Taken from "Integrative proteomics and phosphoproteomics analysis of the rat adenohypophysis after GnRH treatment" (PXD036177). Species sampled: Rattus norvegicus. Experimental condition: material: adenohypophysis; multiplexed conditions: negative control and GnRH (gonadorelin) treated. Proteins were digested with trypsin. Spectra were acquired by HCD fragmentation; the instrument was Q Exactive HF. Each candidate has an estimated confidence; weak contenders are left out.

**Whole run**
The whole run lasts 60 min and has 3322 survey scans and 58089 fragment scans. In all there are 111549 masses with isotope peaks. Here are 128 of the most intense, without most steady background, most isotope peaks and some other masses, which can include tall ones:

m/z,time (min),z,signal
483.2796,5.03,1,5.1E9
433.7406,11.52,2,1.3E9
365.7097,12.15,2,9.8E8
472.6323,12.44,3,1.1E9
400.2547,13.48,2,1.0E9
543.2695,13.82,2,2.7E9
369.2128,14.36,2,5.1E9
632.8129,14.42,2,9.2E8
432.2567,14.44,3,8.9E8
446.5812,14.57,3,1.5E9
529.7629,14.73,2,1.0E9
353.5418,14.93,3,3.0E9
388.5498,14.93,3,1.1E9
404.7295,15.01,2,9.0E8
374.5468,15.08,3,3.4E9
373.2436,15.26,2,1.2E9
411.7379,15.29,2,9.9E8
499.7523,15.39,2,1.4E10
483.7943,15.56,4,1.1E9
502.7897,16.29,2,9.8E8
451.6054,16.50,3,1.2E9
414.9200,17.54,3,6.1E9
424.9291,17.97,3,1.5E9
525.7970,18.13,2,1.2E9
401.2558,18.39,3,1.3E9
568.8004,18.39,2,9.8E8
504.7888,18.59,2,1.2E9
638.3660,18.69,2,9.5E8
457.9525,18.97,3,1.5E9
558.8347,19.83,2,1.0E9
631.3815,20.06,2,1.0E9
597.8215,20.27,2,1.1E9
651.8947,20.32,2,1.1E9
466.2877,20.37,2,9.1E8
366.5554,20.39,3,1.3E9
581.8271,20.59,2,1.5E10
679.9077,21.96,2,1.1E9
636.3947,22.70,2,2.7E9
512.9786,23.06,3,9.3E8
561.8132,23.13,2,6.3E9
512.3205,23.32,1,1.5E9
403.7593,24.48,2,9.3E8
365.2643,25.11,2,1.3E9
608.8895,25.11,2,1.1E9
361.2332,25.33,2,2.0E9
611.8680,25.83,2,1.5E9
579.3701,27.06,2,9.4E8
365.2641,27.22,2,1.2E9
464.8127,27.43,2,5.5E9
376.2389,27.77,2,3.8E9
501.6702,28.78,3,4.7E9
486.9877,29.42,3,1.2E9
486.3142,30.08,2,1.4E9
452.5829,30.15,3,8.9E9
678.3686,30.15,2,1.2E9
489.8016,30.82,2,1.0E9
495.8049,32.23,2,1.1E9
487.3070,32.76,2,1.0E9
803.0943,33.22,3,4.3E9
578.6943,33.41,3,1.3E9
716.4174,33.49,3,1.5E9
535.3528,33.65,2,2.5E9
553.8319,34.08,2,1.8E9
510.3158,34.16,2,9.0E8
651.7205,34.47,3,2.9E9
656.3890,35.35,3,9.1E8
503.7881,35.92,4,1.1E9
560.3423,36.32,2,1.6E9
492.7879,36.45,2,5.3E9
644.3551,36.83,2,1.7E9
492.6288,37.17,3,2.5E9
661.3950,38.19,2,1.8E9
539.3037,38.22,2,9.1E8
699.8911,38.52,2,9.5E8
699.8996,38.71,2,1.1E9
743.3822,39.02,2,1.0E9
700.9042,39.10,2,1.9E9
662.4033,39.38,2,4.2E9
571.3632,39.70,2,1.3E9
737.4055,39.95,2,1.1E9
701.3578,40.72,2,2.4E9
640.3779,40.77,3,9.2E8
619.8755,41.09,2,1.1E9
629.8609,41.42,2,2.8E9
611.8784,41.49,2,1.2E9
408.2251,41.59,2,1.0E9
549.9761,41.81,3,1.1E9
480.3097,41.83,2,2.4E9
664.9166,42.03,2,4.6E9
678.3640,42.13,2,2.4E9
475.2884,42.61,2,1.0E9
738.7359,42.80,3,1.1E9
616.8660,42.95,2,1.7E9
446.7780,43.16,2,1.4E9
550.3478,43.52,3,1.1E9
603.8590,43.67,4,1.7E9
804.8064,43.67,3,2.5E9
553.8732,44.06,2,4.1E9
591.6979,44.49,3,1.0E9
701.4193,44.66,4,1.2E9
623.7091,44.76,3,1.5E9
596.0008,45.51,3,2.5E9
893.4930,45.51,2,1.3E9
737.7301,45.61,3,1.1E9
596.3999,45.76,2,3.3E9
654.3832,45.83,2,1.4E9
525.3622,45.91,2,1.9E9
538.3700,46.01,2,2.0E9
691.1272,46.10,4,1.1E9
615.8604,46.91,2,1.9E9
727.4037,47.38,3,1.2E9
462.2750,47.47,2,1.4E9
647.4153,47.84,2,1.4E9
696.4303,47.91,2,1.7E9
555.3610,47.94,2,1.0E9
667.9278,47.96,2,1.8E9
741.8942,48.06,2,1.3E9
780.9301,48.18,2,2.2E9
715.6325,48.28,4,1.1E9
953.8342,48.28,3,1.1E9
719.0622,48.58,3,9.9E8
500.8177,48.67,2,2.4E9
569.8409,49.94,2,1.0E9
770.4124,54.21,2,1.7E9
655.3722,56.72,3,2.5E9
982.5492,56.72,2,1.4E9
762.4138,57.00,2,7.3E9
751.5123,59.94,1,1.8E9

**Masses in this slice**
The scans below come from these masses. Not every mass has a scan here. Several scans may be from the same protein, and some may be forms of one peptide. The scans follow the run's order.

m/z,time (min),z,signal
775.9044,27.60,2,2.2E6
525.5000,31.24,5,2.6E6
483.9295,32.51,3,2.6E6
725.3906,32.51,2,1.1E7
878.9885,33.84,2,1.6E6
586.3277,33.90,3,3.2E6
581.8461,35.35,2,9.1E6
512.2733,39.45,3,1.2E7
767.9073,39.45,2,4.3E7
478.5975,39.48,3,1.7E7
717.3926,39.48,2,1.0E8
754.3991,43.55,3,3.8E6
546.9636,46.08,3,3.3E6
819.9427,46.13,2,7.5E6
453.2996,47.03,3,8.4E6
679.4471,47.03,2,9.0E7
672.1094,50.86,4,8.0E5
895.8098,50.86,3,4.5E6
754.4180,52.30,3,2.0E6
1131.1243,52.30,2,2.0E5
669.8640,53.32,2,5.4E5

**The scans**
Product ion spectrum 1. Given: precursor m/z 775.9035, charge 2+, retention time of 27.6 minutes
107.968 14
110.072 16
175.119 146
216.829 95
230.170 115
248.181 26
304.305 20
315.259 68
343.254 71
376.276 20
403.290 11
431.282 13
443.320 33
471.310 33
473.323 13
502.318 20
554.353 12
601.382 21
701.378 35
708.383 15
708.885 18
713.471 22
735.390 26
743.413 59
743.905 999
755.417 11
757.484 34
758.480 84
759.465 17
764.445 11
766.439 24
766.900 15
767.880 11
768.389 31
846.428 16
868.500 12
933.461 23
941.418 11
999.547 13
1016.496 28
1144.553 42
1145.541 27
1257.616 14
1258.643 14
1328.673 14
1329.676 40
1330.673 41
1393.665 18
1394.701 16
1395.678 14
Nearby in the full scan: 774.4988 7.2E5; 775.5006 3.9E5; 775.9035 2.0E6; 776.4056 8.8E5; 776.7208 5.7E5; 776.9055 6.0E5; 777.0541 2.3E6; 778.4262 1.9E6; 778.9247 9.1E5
Matched peaks: 175.119 [y1], 230.170 [whole tag], 315.259 [a1], 343.254 [b1], 443.320 [a2], 471.310 [b2], 554.353 [b3-CH4SO], 743.905 [p-CH4SO(2+)], 766.900 [p-H2O(2+)], 846.428 [y7], 933.461 [y8], 999.547 [b7-CH4SO], 1016.496 [y9-CH4SO], 1144.553 [y10-CH4SO]
ID: [TMT6plex]-IQM[Oxidation]SNLMNQAR
ID confidence: 0.99
Could also be: -
Source protein: V-type proton ATPase subunit E 1 (Atp6v1e1, Q6PCU2)

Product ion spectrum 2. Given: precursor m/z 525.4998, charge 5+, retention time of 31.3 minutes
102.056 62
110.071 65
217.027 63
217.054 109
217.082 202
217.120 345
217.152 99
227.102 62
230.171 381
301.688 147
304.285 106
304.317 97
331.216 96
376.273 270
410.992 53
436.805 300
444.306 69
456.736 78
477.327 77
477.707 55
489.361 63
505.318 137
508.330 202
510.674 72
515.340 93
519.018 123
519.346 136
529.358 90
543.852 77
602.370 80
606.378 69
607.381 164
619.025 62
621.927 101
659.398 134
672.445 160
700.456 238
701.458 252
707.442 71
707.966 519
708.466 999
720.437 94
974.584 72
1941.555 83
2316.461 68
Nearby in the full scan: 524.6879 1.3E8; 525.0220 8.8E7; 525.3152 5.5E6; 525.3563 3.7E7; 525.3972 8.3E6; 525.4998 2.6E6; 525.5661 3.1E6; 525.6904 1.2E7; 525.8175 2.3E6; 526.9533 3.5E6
Matched peaks: no ion series assigned
ID: unknown

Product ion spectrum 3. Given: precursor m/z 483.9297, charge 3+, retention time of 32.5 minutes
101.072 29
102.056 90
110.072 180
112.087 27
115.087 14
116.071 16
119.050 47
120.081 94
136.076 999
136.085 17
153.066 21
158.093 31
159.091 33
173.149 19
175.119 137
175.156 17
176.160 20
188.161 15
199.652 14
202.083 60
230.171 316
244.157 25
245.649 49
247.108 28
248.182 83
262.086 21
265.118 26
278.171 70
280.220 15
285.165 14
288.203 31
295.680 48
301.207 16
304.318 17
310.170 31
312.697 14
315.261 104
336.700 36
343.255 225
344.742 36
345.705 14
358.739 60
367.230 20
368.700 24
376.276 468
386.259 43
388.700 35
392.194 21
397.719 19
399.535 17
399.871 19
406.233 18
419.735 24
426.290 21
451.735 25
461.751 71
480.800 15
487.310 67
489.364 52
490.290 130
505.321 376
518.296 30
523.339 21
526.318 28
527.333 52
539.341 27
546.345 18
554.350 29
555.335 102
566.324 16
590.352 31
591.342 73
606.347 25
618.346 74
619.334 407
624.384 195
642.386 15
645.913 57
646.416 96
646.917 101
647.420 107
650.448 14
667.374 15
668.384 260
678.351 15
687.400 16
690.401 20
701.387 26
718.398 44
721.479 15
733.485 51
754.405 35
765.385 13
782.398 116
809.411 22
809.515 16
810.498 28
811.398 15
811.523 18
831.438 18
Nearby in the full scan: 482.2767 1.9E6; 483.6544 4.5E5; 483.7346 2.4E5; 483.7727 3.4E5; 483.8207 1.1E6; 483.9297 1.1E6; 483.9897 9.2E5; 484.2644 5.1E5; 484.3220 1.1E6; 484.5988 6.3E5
Matched peaks: 102.056 [imm. E], 136.076 [imm. Y], 230.171 [whole tag], 244.157 [y2-H2O(2+)], 315.261 [a1], 343.255 [b1], 376.276 [y1], 426.290 [b2-CH4SO], 487.310 [y2-H2O], 490.290 [b2], 505.321 [y2], 555.335 [b3-CH4SO], 591.342 [a3], 619.334 [b3], 668.384 [y3], 718.398 [b4-CH4SO], 754.405 [a4], 782.398 [b4]
ID: [TMT6plex]-IM[Oxidation]EYYEK[TMT6plex]
ID confidence: 0.99
Could also be: -
Source protein: V-type proton ATPase subunit E 1 (Atp6v1e1, Q6PCU2)

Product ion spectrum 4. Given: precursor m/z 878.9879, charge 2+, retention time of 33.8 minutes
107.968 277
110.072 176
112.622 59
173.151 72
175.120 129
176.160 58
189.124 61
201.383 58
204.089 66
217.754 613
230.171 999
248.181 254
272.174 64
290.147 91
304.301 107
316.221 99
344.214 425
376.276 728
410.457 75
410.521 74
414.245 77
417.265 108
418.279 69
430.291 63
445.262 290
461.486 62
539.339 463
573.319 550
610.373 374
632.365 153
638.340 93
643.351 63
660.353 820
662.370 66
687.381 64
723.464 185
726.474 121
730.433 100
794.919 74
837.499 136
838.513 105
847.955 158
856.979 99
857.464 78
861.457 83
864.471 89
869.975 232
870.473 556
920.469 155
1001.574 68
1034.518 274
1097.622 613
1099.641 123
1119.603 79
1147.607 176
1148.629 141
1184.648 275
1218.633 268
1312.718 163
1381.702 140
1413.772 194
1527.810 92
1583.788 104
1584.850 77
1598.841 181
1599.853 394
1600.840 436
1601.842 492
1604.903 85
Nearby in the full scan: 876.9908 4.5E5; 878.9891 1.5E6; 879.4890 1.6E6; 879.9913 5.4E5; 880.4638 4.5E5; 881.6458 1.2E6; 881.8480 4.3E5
Matched peaks: 230.171 [whole tag], 316.221 [a1], 344.214 [b1], 376.276 [y1], 417.265 [a2], 445.262 [b2], 539.339 [y2], 573.319 [b3], 610.373 [y3], 660.353 [b4], 723.464 [y4], 837.499 [y5], 869.975 [p-H2O(2+)], 870.473 [p-NH3(2+)], 920.469 [b6], 1034.518 [b7], 1097.622 [y7], 1119.603 [a8], 1147.607 [b8], 1184.648 [y8], 1218.633 [b9], 1312.718 [y9], 1381.702 [b10], 1413.772 [y10]
ID: [TMT6plex]-NTQSPYNLAYK[TMT6plex]
ID confidence: 0.99
Could also be: -
Source protein: Renin receptor (Atp6ap2, Q6AXS4)

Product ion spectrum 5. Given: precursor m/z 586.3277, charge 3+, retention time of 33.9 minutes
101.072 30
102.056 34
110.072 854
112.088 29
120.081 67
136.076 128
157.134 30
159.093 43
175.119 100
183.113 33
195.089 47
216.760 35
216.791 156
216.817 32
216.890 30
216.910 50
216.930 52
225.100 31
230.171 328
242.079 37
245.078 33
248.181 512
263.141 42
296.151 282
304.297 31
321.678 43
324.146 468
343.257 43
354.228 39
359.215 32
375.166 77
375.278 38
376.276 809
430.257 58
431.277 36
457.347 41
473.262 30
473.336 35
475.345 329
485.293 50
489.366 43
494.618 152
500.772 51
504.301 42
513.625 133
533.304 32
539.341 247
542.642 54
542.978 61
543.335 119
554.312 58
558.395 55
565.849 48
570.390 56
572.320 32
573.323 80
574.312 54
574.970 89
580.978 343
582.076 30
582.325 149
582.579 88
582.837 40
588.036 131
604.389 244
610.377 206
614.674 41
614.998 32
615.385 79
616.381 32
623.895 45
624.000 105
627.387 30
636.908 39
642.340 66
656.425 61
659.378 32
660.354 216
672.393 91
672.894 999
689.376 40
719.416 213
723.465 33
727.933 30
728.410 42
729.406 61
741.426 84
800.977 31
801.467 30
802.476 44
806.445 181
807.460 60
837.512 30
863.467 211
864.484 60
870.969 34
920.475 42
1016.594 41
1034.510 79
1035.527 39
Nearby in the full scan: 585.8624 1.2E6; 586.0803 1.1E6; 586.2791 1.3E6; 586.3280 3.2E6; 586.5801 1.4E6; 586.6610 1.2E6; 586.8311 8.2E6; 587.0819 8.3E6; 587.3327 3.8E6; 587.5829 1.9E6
Same neutral mass as scan 4, in a different charge state and at about the same time. Recurring here: that scan's b4, b6, b7, y1, y2, y3, y4 and y5.
Matched peaks: 101.072 [imm. Q], 136.076 [imm. Y], 230.171 [whole tag], 376.276 [y1], 539.341 [y2], 573.323 [b3], 610.377 [y3], 642.340 [b4-H2O], 660.354 [b4], 723.465 [y4], 837.512 [y5], 920.475 [b6], 1034.510 [b7]
ID: [TMT6plex]-NTQSPYNLAYK[TMT6plex]
ID confidence: 0.99
Could also be: -
Source protein: Renin receptor (Atp6ap2, Q6AXS4)

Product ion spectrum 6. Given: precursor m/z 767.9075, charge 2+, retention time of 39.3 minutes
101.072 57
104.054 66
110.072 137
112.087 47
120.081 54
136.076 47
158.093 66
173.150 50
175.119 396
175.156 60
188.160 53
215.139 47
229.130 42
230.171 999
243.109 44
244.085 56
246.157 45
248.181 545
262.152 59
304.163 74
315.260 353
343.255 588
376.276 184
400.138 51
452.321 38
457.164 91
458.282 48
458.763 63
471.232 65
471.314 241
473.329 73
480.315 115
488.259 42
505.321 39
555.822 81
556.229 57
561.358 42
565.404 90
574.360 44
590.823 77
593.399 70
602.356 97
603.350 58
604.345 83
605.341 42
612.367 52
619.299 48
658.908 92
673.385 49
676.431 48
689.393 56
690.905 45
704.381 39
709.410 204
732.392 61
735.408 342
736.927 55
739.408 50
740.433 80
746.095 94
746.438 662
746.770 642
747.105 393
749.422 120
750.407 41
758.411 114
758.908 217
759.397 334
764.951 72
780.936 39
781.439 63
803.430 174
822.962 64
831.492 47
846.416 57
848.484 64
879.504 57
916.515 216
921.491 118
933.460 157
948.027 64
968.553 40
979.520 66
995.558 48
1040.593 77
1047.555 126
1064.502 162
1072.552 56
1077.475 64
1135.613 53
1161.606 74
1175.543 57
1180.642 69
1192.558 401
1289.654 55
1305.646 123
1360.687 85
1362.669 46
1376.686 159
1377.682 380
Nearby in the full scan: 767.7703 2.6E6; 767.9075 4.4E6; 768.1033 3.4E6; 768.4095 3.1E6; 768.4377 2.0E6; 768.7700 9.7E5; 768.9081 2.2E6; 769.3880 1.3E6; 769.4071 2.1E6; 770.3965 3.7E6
Against scan 1, the neutral mass is about 15.99 Da lighter. Recurring here: that scan's b1, b2, y1 and y8.
Matched peaks: 101.072 [imm. Q], 104.054 [imm. M], 112.087 [imm. R-NH3], 158.093 [y1-NH3], 175.119 [y1], 229.130 [y2-NH3], 230.171 [whole tag], 246.157 [y2], 315.260 [a1], 343.255 [b1], 471.232 [y4-NH3], 471.314 [b2], 488.259 [y4], 574.360 [a3], 602.356 [b3], 619.299 [y5], 689.393 [b4], 758.908 [p-H2O(2+)], 759.397 [p-NH3(2+)], 803.430 [b5], 916.515 [b6], 933.460 [y8], 1047.555 [b7], 1064.502 [y9], 1161.606 [b8], 1175.543 [y10-NH3], 1192.558 [y10], 1289.654 [b9], 1360.687 [b10]
ID: [TMT6plex]-IQMSNLMNQAR
ID confidence: 0.99
Could also be: -
Source protein: V-type proton ATPase subunit E 1 (Atp6v1e1, Q6PCU2)

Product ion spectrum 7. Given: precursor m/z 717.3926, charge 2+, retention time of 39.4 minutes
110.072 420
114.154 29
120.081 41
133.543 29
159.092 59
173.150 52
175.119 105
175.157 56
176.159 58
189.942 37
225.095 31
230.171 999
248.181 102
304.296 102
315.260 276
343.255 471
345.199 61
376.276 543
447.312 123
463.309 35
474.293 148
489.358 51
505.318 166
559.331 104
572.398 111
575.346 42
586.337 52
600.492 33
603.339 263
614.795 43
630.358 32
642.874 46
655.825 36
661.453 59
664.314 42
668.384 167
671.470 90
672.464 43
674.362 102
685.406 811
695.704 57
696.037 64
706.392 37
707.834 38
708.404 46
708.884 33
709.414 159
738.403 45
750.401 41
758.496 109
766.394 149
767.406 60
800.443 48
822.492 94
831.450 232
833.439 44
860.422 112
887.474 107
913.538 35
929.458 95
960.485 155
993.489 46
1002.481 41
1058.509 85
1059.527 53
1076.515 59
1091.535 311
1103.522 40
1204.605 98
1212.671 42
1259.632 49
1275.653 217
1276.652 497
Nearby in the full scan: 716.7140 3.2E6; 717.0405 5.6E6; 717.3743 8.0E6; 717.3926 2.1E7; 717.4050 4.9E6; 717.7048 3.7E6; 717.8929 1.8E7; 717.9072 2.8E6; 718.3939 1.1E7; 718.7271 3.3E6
Relative to scan 3, this peptide measures about 16.00 Da lighter. Recurring here: scan 3's b1, y1, y2 and y3. Moved by the same mass: scan 3's b2 to 474.293, b3 to 603.339, b4 to 766.394.
Matched peaks: 230.171 [whole tag], 315.260 [a1], 343.255 [b1], 376.276 [y1], 474.293 [b2], 505.318 [y2], 575.346 [a3], 603.339 [b3], 668.384 [y3], 708.884 [p-NH3(2+)], 738.403 [a4], 766.394 [b4], 831.450 [y4], 929.458 [b5], 960.485 [y5], 1058.509 [b6], 1091.535 [y6]
ID: [TMT6plex]-IMEYYEK[TMT6plex]
ID confidence: 0.99
Could also be: -
Source protein: V-type proton ATPase subunit E 1 (Atp6v1e1, Q6PCU2)

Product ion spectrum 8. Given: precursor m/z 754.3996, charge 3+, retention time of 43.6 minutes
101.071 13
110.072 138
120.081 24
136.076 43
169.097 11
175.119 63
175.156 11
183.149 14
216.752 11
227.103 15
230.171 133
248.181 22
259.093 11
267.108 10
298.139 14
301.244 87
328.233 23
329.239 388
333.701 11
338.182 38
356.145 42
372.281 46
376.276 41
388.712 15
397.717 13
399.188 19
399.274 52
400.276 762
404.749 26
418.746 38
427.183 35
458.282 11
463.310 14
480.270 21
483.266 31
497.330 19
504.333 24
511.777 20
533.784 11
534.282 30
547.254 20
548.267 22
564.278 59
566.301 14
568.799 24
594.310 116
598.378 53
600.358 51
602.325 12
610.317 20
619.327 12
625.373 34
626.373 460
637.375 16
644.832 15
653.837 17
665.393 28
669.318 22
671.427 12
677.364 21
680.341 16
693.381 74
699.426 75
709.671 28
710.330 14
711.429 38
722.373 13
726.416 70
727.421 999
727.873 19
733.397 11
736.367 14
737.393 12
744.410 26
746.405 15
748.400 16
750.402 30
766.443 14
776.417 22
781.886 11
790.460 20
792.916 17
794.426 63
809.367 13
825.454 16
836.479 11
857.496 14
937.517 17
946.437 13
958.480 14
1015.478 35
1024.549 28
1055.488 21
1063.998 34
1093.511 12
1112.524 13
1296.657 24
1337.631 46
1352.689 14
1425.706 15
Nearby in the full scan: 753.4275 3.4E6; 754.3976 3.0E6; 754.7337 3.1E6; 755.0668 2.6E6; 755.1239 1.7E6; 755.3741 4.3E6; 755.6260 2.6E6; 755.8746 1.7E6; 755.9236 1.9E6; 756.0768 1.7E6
Matched peaks: 101.071 [imm. Q], 110.072 [imm. H], 120.081 [imm. F], 136.076 [imm. Y], 175.119 [y1], 230.171 [whole tag], 338.182 [y2], 418.746 [b5(2+)], 483.266 [b6(2+)], 511.777 [b7(2+)], 547.254 [y4-NH3], 564.278 [y4], 568.799 [b8(2+)], 600.358 [b3], 610.317 [b9-H2O(2+)], 619.327 [b9(2+)], 653.837 [b10-H2O(2+)], 671.427 [a4], 677.364 [y5], 699.426 [b4], 736.367 [b11(2+)], 748.400 [p-H2O(3+)], 781.886 [y13(2+)], 792.916 [b12(2+)], 836.479 [b5], 937.517 [y7], 1024.549 [y8], 1296.657 [y11], 1425.706 [y12]
ID: [TMT6plex]-ELQVHEGNTSFLIPEYR
ID confidence: 0.99
Could also be: -
Source protein: Bardet-Biedl syndrome 7 protein homolog (Bbs7, Q66H90)
Likely co-fragmented peptide: [TMT6plex]-SYNVTPPPIEESHPFFHEIYNDR, 4+, precursor 755.12. Ions: 480.270 [b2], 594.310 [b3], 680.341 [y5], 693.381 [b4], 794.426 [b5], 946.437 [y7], 1093.511 [y8], 1337.631 [y10]

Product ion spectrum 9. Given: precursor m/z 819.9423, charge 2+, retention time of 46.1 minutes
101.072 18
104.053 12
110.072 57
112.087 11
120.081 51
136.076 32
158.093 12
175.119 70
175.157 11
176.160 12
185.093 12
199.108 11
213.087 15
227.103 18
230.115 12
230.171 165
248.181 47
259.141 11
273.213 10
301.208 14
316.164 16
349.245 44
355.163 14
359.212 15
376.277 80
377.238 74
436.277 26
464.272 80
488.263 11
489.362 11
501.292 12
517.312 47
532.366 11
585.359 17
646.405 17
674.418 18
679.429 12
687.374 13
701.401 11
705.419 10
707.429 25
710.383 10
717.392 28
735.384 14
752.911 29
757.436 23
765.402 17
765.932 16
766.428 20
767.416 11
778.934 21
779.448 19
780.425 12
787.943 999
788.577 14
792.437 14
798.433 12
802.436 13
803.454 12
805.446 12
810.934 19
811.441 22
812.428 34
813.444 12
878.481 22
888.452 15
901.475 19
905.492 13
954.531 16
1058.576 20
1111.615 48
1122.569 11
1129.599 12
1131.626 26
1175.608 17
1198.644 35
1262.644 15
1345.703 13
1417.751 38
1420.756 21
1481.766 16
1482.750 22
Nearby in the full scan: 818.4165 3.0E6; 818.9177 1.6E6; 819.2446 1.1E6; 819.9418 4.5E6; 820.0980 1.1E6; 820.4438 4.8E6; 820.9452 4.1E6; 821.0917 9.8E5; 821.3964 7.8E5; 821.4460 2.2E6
Matched peaks: 104.053 [imm. M], 112.087 [imm. R-NH3], 120.081 [imm. F], 158.093 [y1-NH3], 175.119 [y1], 230.171 [whole tag], 259.141 [y2-NH3], 316.164 [y3-NH3], 349.245 [a1], 377.238 [b1], 436.277 [a2], 464.272 [b2], 517.312 [y5], 674.418 [b4], 717.392 [y7], 787.943 [p-CH4SO(2+)], 810.934 [p-H2O(2+)], 811.441 [p-H2O(2+) M+1], 901.475 [y9-CH4SO], 1058.576 [b8-CH4SO], 1111.615 [y11-CH4SO], 1122.569 [b8], 1175.608 [y11], 1198.644 [y12-CH4SO], 1262.644 [y12], 1345.703 [b11-H2O]
ID: [TMT6plex]-FSPLM[Oxidation]TAEALGTR
ID confidence: 0.99
Could also be: -
Source protein: Pyridoxal-dependent decarboxylase domain-containing protein 1 (Pdxdc1, A0A1W2Q6L1)

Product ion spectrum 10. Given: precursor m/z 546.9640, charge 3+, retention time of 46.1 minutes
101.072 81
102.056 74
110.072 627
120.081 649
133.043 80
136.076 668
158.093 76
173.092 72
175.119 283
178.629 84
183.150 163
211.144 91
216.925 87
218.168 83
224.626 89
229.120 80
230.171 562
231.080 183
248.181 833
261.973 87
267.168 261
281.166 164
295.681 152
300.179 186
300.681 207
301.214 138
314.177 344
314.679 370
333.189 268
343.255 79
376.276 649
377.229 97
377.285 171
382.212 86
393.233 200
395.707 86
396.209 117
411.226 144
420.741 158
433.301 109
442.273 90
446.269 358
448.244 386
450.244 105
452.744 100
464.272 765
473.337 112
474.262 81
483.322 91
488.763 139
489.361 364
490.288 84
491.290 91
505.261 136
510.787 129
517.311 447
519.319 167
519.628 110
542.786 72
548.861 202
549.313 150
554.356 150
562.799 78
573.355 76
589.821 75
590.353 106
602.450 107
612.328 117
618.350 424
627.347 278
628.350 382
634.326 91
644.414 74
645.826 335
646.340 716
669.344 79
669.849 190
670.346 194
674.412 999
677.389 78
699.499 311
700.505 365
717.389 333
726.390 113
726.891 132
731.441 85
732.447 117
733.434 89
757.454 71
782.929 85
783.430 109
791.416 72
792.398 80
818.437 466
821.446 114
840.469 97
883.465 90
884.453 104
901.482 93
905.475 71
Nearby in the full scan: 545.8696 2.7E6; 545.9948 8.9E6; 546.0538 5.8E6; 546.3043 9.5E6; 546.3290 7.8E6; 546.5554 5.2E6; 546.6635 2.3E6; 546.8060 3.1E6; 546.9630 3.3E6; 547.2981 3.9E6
The same neutral mass as scan 9, in a different charge state and at about the same time. Shared peaks include that scan's b2, b4, y1, y5 and y7.
Matched peaks: 102.056 [imm. E], 120.081 [imm. F], 158.093 [y1-NH3], 175.119 [y1], 230.171 [whole tag], 314.679 [y6-H2O(2+)], 333.189 [y3], 446.269 [y4], 464.272 [b2], 517.311 [y5], 628.350 [y6-H2O], 674.412 [b4], 717.389 [y7], 818.437 [y8], 821.446 [b5], 901.482 [y9-CH4SO]
ID: [TMT6plex]-FSPLM[Oxidation]TAEALGTR
ID confidence: 0.99
Could also be: -
Source protein: Pyridoxal-dependent decarboxylase domain-containing protein 1 (Pdxdc1, A0A1W2Q6L1)

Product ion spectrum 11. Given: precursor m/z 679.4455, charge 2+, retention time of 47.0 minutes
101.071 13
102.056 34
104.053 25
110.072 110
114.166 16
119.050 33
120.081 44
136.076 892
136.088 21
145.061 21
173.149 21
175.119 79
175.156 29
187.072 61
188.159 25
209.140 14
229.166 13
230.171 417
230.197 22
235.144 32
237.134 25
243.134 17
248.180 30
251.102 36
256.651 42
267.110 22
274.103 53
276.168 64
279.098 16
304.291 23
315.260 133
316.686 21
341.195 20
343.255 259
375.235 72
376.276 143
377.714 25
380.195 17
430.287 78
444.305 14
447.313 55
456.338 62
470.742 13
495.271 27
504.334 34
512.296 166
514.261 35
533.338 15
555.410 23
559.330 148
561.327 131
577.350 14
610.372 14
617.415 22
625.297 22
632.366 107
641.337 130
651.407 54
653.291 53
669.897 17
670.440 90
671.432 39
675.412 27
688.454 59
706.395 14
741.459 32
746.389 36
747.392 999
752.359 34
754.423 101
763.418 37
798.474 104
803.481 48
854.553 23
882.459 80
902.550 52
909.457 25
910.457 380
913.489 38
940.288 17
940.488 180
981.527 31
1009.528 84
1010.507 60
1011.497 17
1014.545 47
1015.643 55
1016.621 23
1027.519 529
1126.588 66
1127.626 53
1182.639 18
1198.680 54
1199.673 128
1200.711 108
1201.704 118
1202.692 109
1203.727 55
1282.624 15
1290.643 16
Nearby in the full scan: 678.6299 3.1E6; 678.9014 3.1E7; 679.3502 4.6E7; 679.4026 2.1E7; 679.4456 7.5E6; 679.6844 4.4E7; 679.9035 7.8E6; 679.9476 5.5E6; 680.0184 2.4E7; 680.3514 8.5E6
Matched peaks: 101.071 [imm. Q], 230.171 [whole tag], 315.260 [a1], 343.255 [b1], 376.276 [y1], 456.338 [b2], 504.334 [y2], 555.410 [b3], 617.415 [y3], 670.440 [b4], 671.432 [y4-NH3], 688.454 [y4], 803.481 [y5], 854.553 [b6], 902.550 [y6], 1015.643 [y7]
ID: [TMT6plex]-ILVDALQK[TMT6plex]
ID confidence: 0.90
Could also be: -
Source protein: Renin receptor (Atp6ap2, Q6AXS4)

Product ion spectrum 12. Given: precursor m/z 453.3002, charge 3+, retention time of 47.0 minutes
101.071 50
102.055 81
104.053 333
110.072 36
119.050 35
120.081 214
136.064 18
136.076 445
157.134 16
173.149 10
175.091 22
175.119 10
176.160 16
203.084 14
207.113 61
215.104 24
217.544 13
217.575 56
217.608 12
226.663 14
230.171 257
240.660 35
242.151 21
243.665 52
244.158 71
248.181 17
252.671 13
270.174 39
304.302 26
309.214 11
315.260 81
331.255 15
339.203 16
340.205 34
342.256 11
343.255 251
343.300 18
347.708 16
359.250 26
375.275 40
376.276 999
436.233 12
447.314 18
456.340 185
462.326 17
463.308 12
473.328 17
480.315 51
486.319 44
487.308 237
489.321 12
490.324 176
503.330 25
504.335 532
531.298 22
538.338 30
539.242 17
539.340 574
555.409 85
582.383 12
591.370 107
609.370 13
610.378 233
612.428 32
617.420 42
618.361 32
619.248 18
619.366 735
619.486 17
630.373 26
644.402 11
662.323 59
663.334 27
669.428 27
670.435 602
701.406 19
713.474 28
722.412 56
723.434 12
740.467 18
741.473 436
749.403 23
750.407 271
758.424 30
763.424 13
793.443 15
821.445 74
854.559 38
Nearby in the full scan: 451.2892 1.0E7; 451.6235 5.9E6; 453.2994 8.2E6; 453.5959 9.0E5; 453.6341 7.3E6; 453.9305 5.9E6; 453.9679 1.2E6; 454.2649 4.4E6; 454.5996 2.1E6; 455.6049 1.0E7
The same neutral mass as scan 11, in a different charge state and at about the same time. Recurring here: scan 11's b1, b2, b3, b4, b6, y1, y2 and y3.
Matched peaks: 101.071 [imm. Q], 215.104 [int(VD)], 230.171 [whole tag], 242.151 [int(LQ)], 244.158 [y2-NH3(2+)], 252.671 [y2(2+)], 309.214 [y3(2+)], 315.260 [a1], 343.255 [b1], 359.250 [y1-NH3], 376.276 [y1], 456.340 [b2], 487.308 [y2-NH3], 504.335 [y2], 555.409 [b3], 617.420 [y3], 670.435 [b4], 713.474 [a5], 741.473 [b5], 854.559 [b6]
ID: [TMT6plex]-ILVDALQK[TMT6plex]
ID confidence: 0.99
Could also be: -
Source protein: Renin receptor (Atp6ap2, Q6AXS4)
Likely co-fragmented peptide: [TMT6plex]-LFEMAYK[TMT6plex], 3+, precursor 453.93. Ions: 490.324 [b2], 539.340 [y2], 610.378 [y3], 619.366 [b3], 750.407 [b4], 821.445 [b5]

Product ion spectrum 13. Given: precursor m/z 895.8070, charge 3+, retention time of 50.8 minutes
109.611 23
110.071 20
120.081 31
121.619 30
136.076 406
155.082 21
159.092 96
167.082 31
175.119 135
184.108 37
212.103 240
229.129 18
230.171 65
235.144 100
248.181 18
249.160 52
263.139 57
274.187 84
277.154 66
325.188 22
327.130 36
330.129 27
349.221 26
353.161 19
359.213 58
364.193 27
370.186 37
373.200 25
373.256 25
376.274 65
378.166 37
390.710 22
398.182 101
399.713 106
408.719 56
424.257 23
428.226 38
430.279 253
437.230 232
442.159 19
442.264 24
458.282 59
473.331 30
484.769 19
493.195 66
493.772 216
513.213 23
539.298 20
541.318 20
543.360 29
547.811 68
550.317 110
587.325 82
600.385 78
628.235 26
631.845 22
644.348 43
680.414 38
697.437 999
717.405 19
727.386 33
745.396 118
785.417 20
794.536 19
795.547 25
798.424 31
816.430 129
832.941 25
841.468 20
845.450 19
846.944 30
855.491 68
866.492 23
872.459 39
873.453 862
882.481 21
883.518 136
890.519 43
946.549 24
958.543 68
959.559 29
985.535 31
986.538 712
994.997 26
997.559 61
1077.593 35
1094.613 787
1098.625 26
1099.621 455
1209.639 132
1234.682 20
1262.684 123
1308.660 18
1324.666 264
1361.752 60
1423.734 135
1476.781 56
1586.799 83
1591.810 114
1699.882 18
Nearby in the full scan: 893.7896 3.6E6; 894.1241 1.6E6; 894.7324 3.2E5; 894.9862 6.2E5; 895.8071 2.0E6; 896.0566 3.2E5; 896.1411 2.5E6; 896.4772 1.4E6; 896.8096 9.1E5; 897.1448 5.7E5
Matched peaks: 136.076 [imm. Y], 155.082 [int(PG)], 159.092 [imm. W], 175.119 [y1], 184.108 [int(PN-CO)], 212.103 [int(PN)], 230.171 [whole tag], 235.144 [int(YV-CO)], 249.160 [int(LY-CO)], 263.139 [int(YV)], 274.187 [y2], 277.154 [int(LY)], 325.188 [int(PGIG)], 327.130 [int(DPN)], 330.129 [int(VDD)], 349.221 [y7(2+)], 359.213 [b1], 373.256 [y3], 378.166 [int(YVD)], 398.182 [int(PNW)], 424.257 [int(PGIGV)], 430.279 [y4], 442.159 [int(DDPN)], 442.264 [y8(2+)], 458.282 [b2], 493.195 [int(YVDD)], 513.213 [int(DPNW)], 539.298 [y10-NH3(2+)], 543.360 [y5], 547.811 [y10(2+)], 587.325 [b3], 600.385 [y6], 644.348 [b4], 680.414 [y7-NH3], 697.437 [y7], 727.386 [b5-H2O], 745.396 [b5], 798.424 [b6-H2O], 816.430 [b6], 866.492 [y8-NH3], 873.453 [b7], 883.518 [y8], 958.543 [a8], 986.538 [b8], 997.559 [y9], 1077.593 [y10-NH3], 1094.613 [y10], 1099.621 [b9], 1209.639 [y11], 1234.682 [a10], 1262.684 [b10], 1324.666 [y12], 1361.752 [b11], 1423.734 [y13], 1476.781 [b12], 1586.799 [y14], 1591.810 [b13], 1699.882 [y15]
ID: [TMT6plex]-EVEGTAGLLYVDDPNWPGIGVVR
ID confidence: 0.99
Could also be: -
Source protein: Pyridoxal-dependent decarboxylase domain-containing protein 1 (Pdxdc1, A0A1W2Q6L1)

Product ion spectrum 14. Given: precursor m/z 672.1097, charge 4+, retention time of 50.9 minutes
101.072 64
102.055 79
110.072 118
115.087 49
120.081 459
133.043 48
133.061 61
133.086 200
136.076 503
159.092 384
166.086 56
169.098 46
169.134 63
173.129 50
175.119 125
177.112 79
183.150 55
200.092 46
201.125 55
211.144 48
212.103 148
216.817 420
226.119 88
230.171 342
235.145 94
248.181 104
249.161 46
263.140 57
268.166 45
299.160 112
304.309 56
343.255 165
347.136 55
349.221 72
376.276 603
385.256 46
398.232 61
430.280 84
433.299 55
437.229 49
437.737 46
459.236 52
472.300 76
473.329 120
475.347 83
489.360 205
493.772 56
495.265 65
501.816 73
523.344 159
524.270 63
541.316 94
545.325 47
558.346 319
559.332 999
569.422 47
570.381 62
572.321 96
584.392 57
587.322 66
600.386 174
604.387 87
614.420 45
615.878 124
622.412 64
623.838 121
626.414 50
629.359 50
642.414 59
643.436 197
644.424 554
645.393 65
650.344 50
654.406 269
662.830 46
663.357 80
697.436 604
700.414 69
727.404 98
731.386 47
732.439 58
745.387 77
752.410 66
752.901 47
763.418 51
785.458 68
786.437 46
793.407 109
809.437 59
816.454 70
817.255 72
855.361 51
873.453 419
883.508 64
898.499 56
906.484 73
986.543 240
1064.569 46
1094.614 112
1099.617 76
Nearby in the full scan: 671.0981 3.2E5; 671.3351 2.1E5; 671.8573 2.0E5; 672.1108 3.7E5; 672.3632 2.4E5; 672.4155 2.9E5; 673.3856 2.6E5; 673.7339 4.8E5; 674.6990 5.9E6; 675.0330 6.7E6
Same neutral mass as scan 13, in a different charge state and at about the same time. Shared peaks include that scan's b9, y1, y4, y6, y7, y7(2+), y8 and y10.
Matched peaks: 102.055 [imm. E], 136.076 [imm. Y], 159.092 [imm. W], 175.119 [y1], 230.171 [whole tag], 268.166 [int(PGI)], 349.221 [y7(2+)], 430.280 [y4], 559.332 [a3], 587.322 [b3], 600.386 [y6], 662.830 [y12(2+)], 697.436 [y7], 745.387 [b5], 873.453 [b7], 883.508 [y8], 986.543 [b8], 1094.614 [y10], 1099.617 [b9]
ID: [TMT6plex]-EVEGTAGLLYVDDPNWPGIGVVR
ID confidence: 0.99
Could also be: -
Source protein: Pyridoxal-dependent decarboxylase domain-containing protein 1 (Pdxdc1, A0A1W2Q6L1)

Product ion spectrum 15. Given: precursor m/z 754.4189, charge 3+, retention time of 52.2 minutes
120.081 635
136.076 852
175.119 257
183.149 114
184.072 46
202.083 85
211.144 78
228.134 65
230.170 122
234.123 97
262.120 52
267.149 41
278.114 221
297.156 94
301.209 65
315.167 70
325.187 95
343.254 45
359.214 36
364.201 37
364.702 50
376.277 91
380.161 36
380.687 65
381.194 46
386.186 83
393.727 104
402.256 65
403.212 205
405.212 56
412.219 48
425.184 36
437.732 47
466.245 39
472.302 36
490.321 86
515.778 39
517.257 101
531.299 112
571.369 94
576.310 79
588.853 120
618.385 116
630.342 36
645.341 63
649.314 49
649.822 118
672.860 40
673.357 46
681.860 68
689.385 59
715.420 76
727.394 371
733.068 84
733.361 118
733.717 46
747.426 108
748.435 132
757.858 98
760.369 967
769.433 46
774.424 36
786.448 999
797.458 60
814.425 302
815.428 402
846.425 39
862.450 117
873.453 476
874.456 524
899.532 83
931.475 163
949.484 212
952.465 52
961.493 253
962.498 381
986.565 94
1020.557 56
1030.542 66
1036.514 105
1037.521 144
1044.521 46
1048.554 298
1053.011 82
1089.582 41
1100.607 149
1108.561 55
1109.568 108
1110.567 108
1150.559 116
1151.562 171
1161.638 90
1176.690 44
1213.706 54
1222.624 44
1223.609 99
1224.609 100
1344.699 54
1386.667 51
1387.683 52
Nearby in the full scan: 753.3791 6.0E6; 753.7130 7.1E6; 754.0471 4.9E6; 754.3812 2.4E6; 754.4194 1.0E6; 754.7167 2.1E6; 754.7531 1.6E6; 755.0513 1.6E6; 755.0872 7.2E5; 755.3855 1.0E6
Matched peaks: 120.081 [imm. F], 175.119 [y1], 230.170 [whole tag], 297.156 [int(LNS-H2O)], 315.167 [int(LNS)], 325.187 [int(PLN)], 343.254 [b1], 393.727 [y7(2+)], 412.219 [int(NSLP)], 490.321 [b2], 576.310 [y5], 618.385 [b3], 747.426 [b4], 786.448 [y7], 862.450 [b5], 899.532 [y8], 931.475 [b6-H2O], 949.484 [b6], 986.565 [y9], 1020.557 [a7], 1030.542 [b7-H2O], 1048.554 [b7], 1100.607 [y10], 1161.638 [b8], 1344.699 [b10-H2O]
ID: [TMT6plex]-LFQEN[Deamidated]SVLNSLPLNSLSR
ID confidence: 0.99
Could also be: -
Source protein: Renin receptor (Atp6ap2, Q6AXS4)

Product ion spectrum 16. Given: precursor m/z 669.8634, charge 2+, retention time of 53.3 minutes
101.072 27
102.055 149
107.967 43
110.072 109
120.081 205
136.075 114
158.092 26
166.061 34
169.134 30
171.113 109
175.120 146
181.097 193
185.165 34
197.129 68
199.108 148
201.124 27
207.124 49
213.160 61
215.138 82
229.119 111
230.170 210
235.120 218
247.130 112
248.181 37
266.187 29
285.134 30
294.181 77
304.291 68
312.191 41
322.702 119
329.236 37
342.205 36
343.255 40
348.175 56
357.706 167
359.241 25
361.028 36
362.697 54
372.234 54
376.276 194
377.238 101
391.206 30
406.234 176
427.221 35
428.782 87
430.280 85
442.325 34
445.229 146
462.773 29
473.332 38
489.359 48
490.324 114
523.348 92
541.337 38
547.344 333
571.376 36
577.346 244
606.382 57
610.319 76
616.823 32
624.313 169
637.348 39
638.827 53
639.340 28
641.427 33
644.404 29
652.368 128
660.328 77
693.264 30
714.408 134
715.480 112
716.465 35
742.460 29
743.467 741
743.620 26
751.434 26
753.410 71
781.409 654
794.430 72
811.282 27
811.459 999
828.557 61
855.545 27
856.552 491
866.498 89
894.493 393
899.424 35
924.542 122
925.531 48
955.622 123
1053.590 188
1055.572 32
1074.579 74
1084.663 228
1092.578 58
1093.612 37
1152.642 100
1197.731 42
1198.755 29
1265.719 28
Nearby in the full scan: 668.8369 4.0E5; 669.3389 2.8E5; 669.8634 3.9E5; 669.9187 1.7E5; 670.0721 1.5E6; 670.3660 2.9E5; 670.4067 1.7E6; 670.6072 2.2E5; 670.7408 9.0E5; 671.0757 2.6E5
Matched peaks: 101.072 [imm. Q], 102.055 [imm. E], 120.081 [imm. F], 229.119 [y2-H2O], 230.170 [whole tag], 247.130 [y2], 348.175 [y3], 377.238 [b1], 427.221 [y4-H2O], 445.229 [y4], 652.368 [b3], 753.410 [a4], 781.409 [b4], 866.498 [a5], 894.493 [b5], 1074.579 [b7-H2O], 1092.578 [b7]
ID: [TMT6plex]-FFQELPTLD
ID confidence: 0.99
Could also be: -
Source protein: Pyridoxal-dependent decarboxylase domain-containing protein 1 (Pdxdc1, A0A1W2Q6L1)

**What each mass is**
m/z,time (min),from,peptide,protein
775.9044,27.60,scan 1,[TMT6plex]-IQM[Oxidation]SNLMNQAR,Atp6v1e1
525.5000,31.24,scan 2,unknown,-
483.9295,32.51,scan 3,[TMT6plex]-IM[Oxidation]EYYEK[TMT6plex],Atp6v1e1
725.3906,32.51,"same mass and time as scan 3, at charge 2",[TMT6plex]-IM[Oxidation]EYYEK[TMT6plex],Atp6v1e1
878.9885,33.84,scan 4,[TMT6plex]-NTQSPYNLAYK[TMT6plex],Atp6ap2
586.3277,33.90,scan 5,[TMT6plex]-NTQSPYNLAYK[TMT6plex],Atp6ap2
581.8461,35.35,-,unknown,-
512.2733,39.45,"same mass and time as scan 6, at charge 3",[TMT6plex]-IQMSNLMNQAR,Atp6v1e1
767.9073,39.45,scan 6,[TMT6plex]-IQMSNLMNQAR,Atp6v1e1
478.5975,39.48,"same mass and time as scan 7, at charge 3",[TMT6plex]-IMEYYEK[TMT6plex],Atp6v1e1
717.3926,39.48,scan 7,[TMT6plex]-IMEYYEK[TMT6plex],Atp6v1e1
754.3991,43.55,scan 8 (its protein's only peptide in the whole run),[TMT6plex]-ELQVHEGNTSFLIPEYR,Bbs7 (rests on one peptide)
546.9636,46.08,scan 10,[TMT6plex]-FSPLM[Oxidation]TAEALGTR,Pdxdc1
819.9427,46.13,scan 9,[TMT6plex]-FSPLM[Oxidation]TAEALGTR,Pdxdc1
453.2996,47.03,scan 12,[TMT6plex]-ILVDALQK[TMT6plex],Atp6ap2
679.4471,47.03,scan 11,[TMT6plex]-ILVDALQK[TMT6plex],Atp6ap2
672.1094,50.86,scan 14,[TMT6plex]-EVEGTAGLLYVDDPNWPGIGVVR,Pdxdc1
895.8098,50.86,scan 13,[TMT6plex]-EVEGTAGLLYVDDPNWPGIGVVR,Pdxdc1
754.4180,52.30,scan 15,[TMT6plex]-LFQEN[Deamidated]SVLNSLPLNSLSR,Atp6ap2
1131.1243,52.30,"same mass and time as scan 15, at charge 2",[TMT6plex]-LFQEN[Deamidated]SVLNSLPLNSLSR,Atp6ap2
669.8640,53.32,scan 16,[TMT6plex]-FFQELPTLD,Pdxdc1

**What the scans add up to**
- Scans 1, 3, 6 and 7: 2 peptides of V-type proton ATPase subunit E 1 (Atp6v1e1, Q6PCU2). These scans cover residues 53-59 and 70-80 of its 226 residues.
- Scans 4, 5, 11, 12 and 15: 3 peptides of Renin receptor (Atp6ap2, Q6AXS4). These scans cover residues 159-176, 240-247 and 288-298 of its 350 residues.
- Scans 9, 10, 13, 14 and 16: 3 peptides of Pyridoxal-dependent decarboxylase domain-containing protein 1 (Pdxdc1, A0A1W2Q6L1). These scans cover residues 431-439, 496-508 and 539-561 of its 820 residues.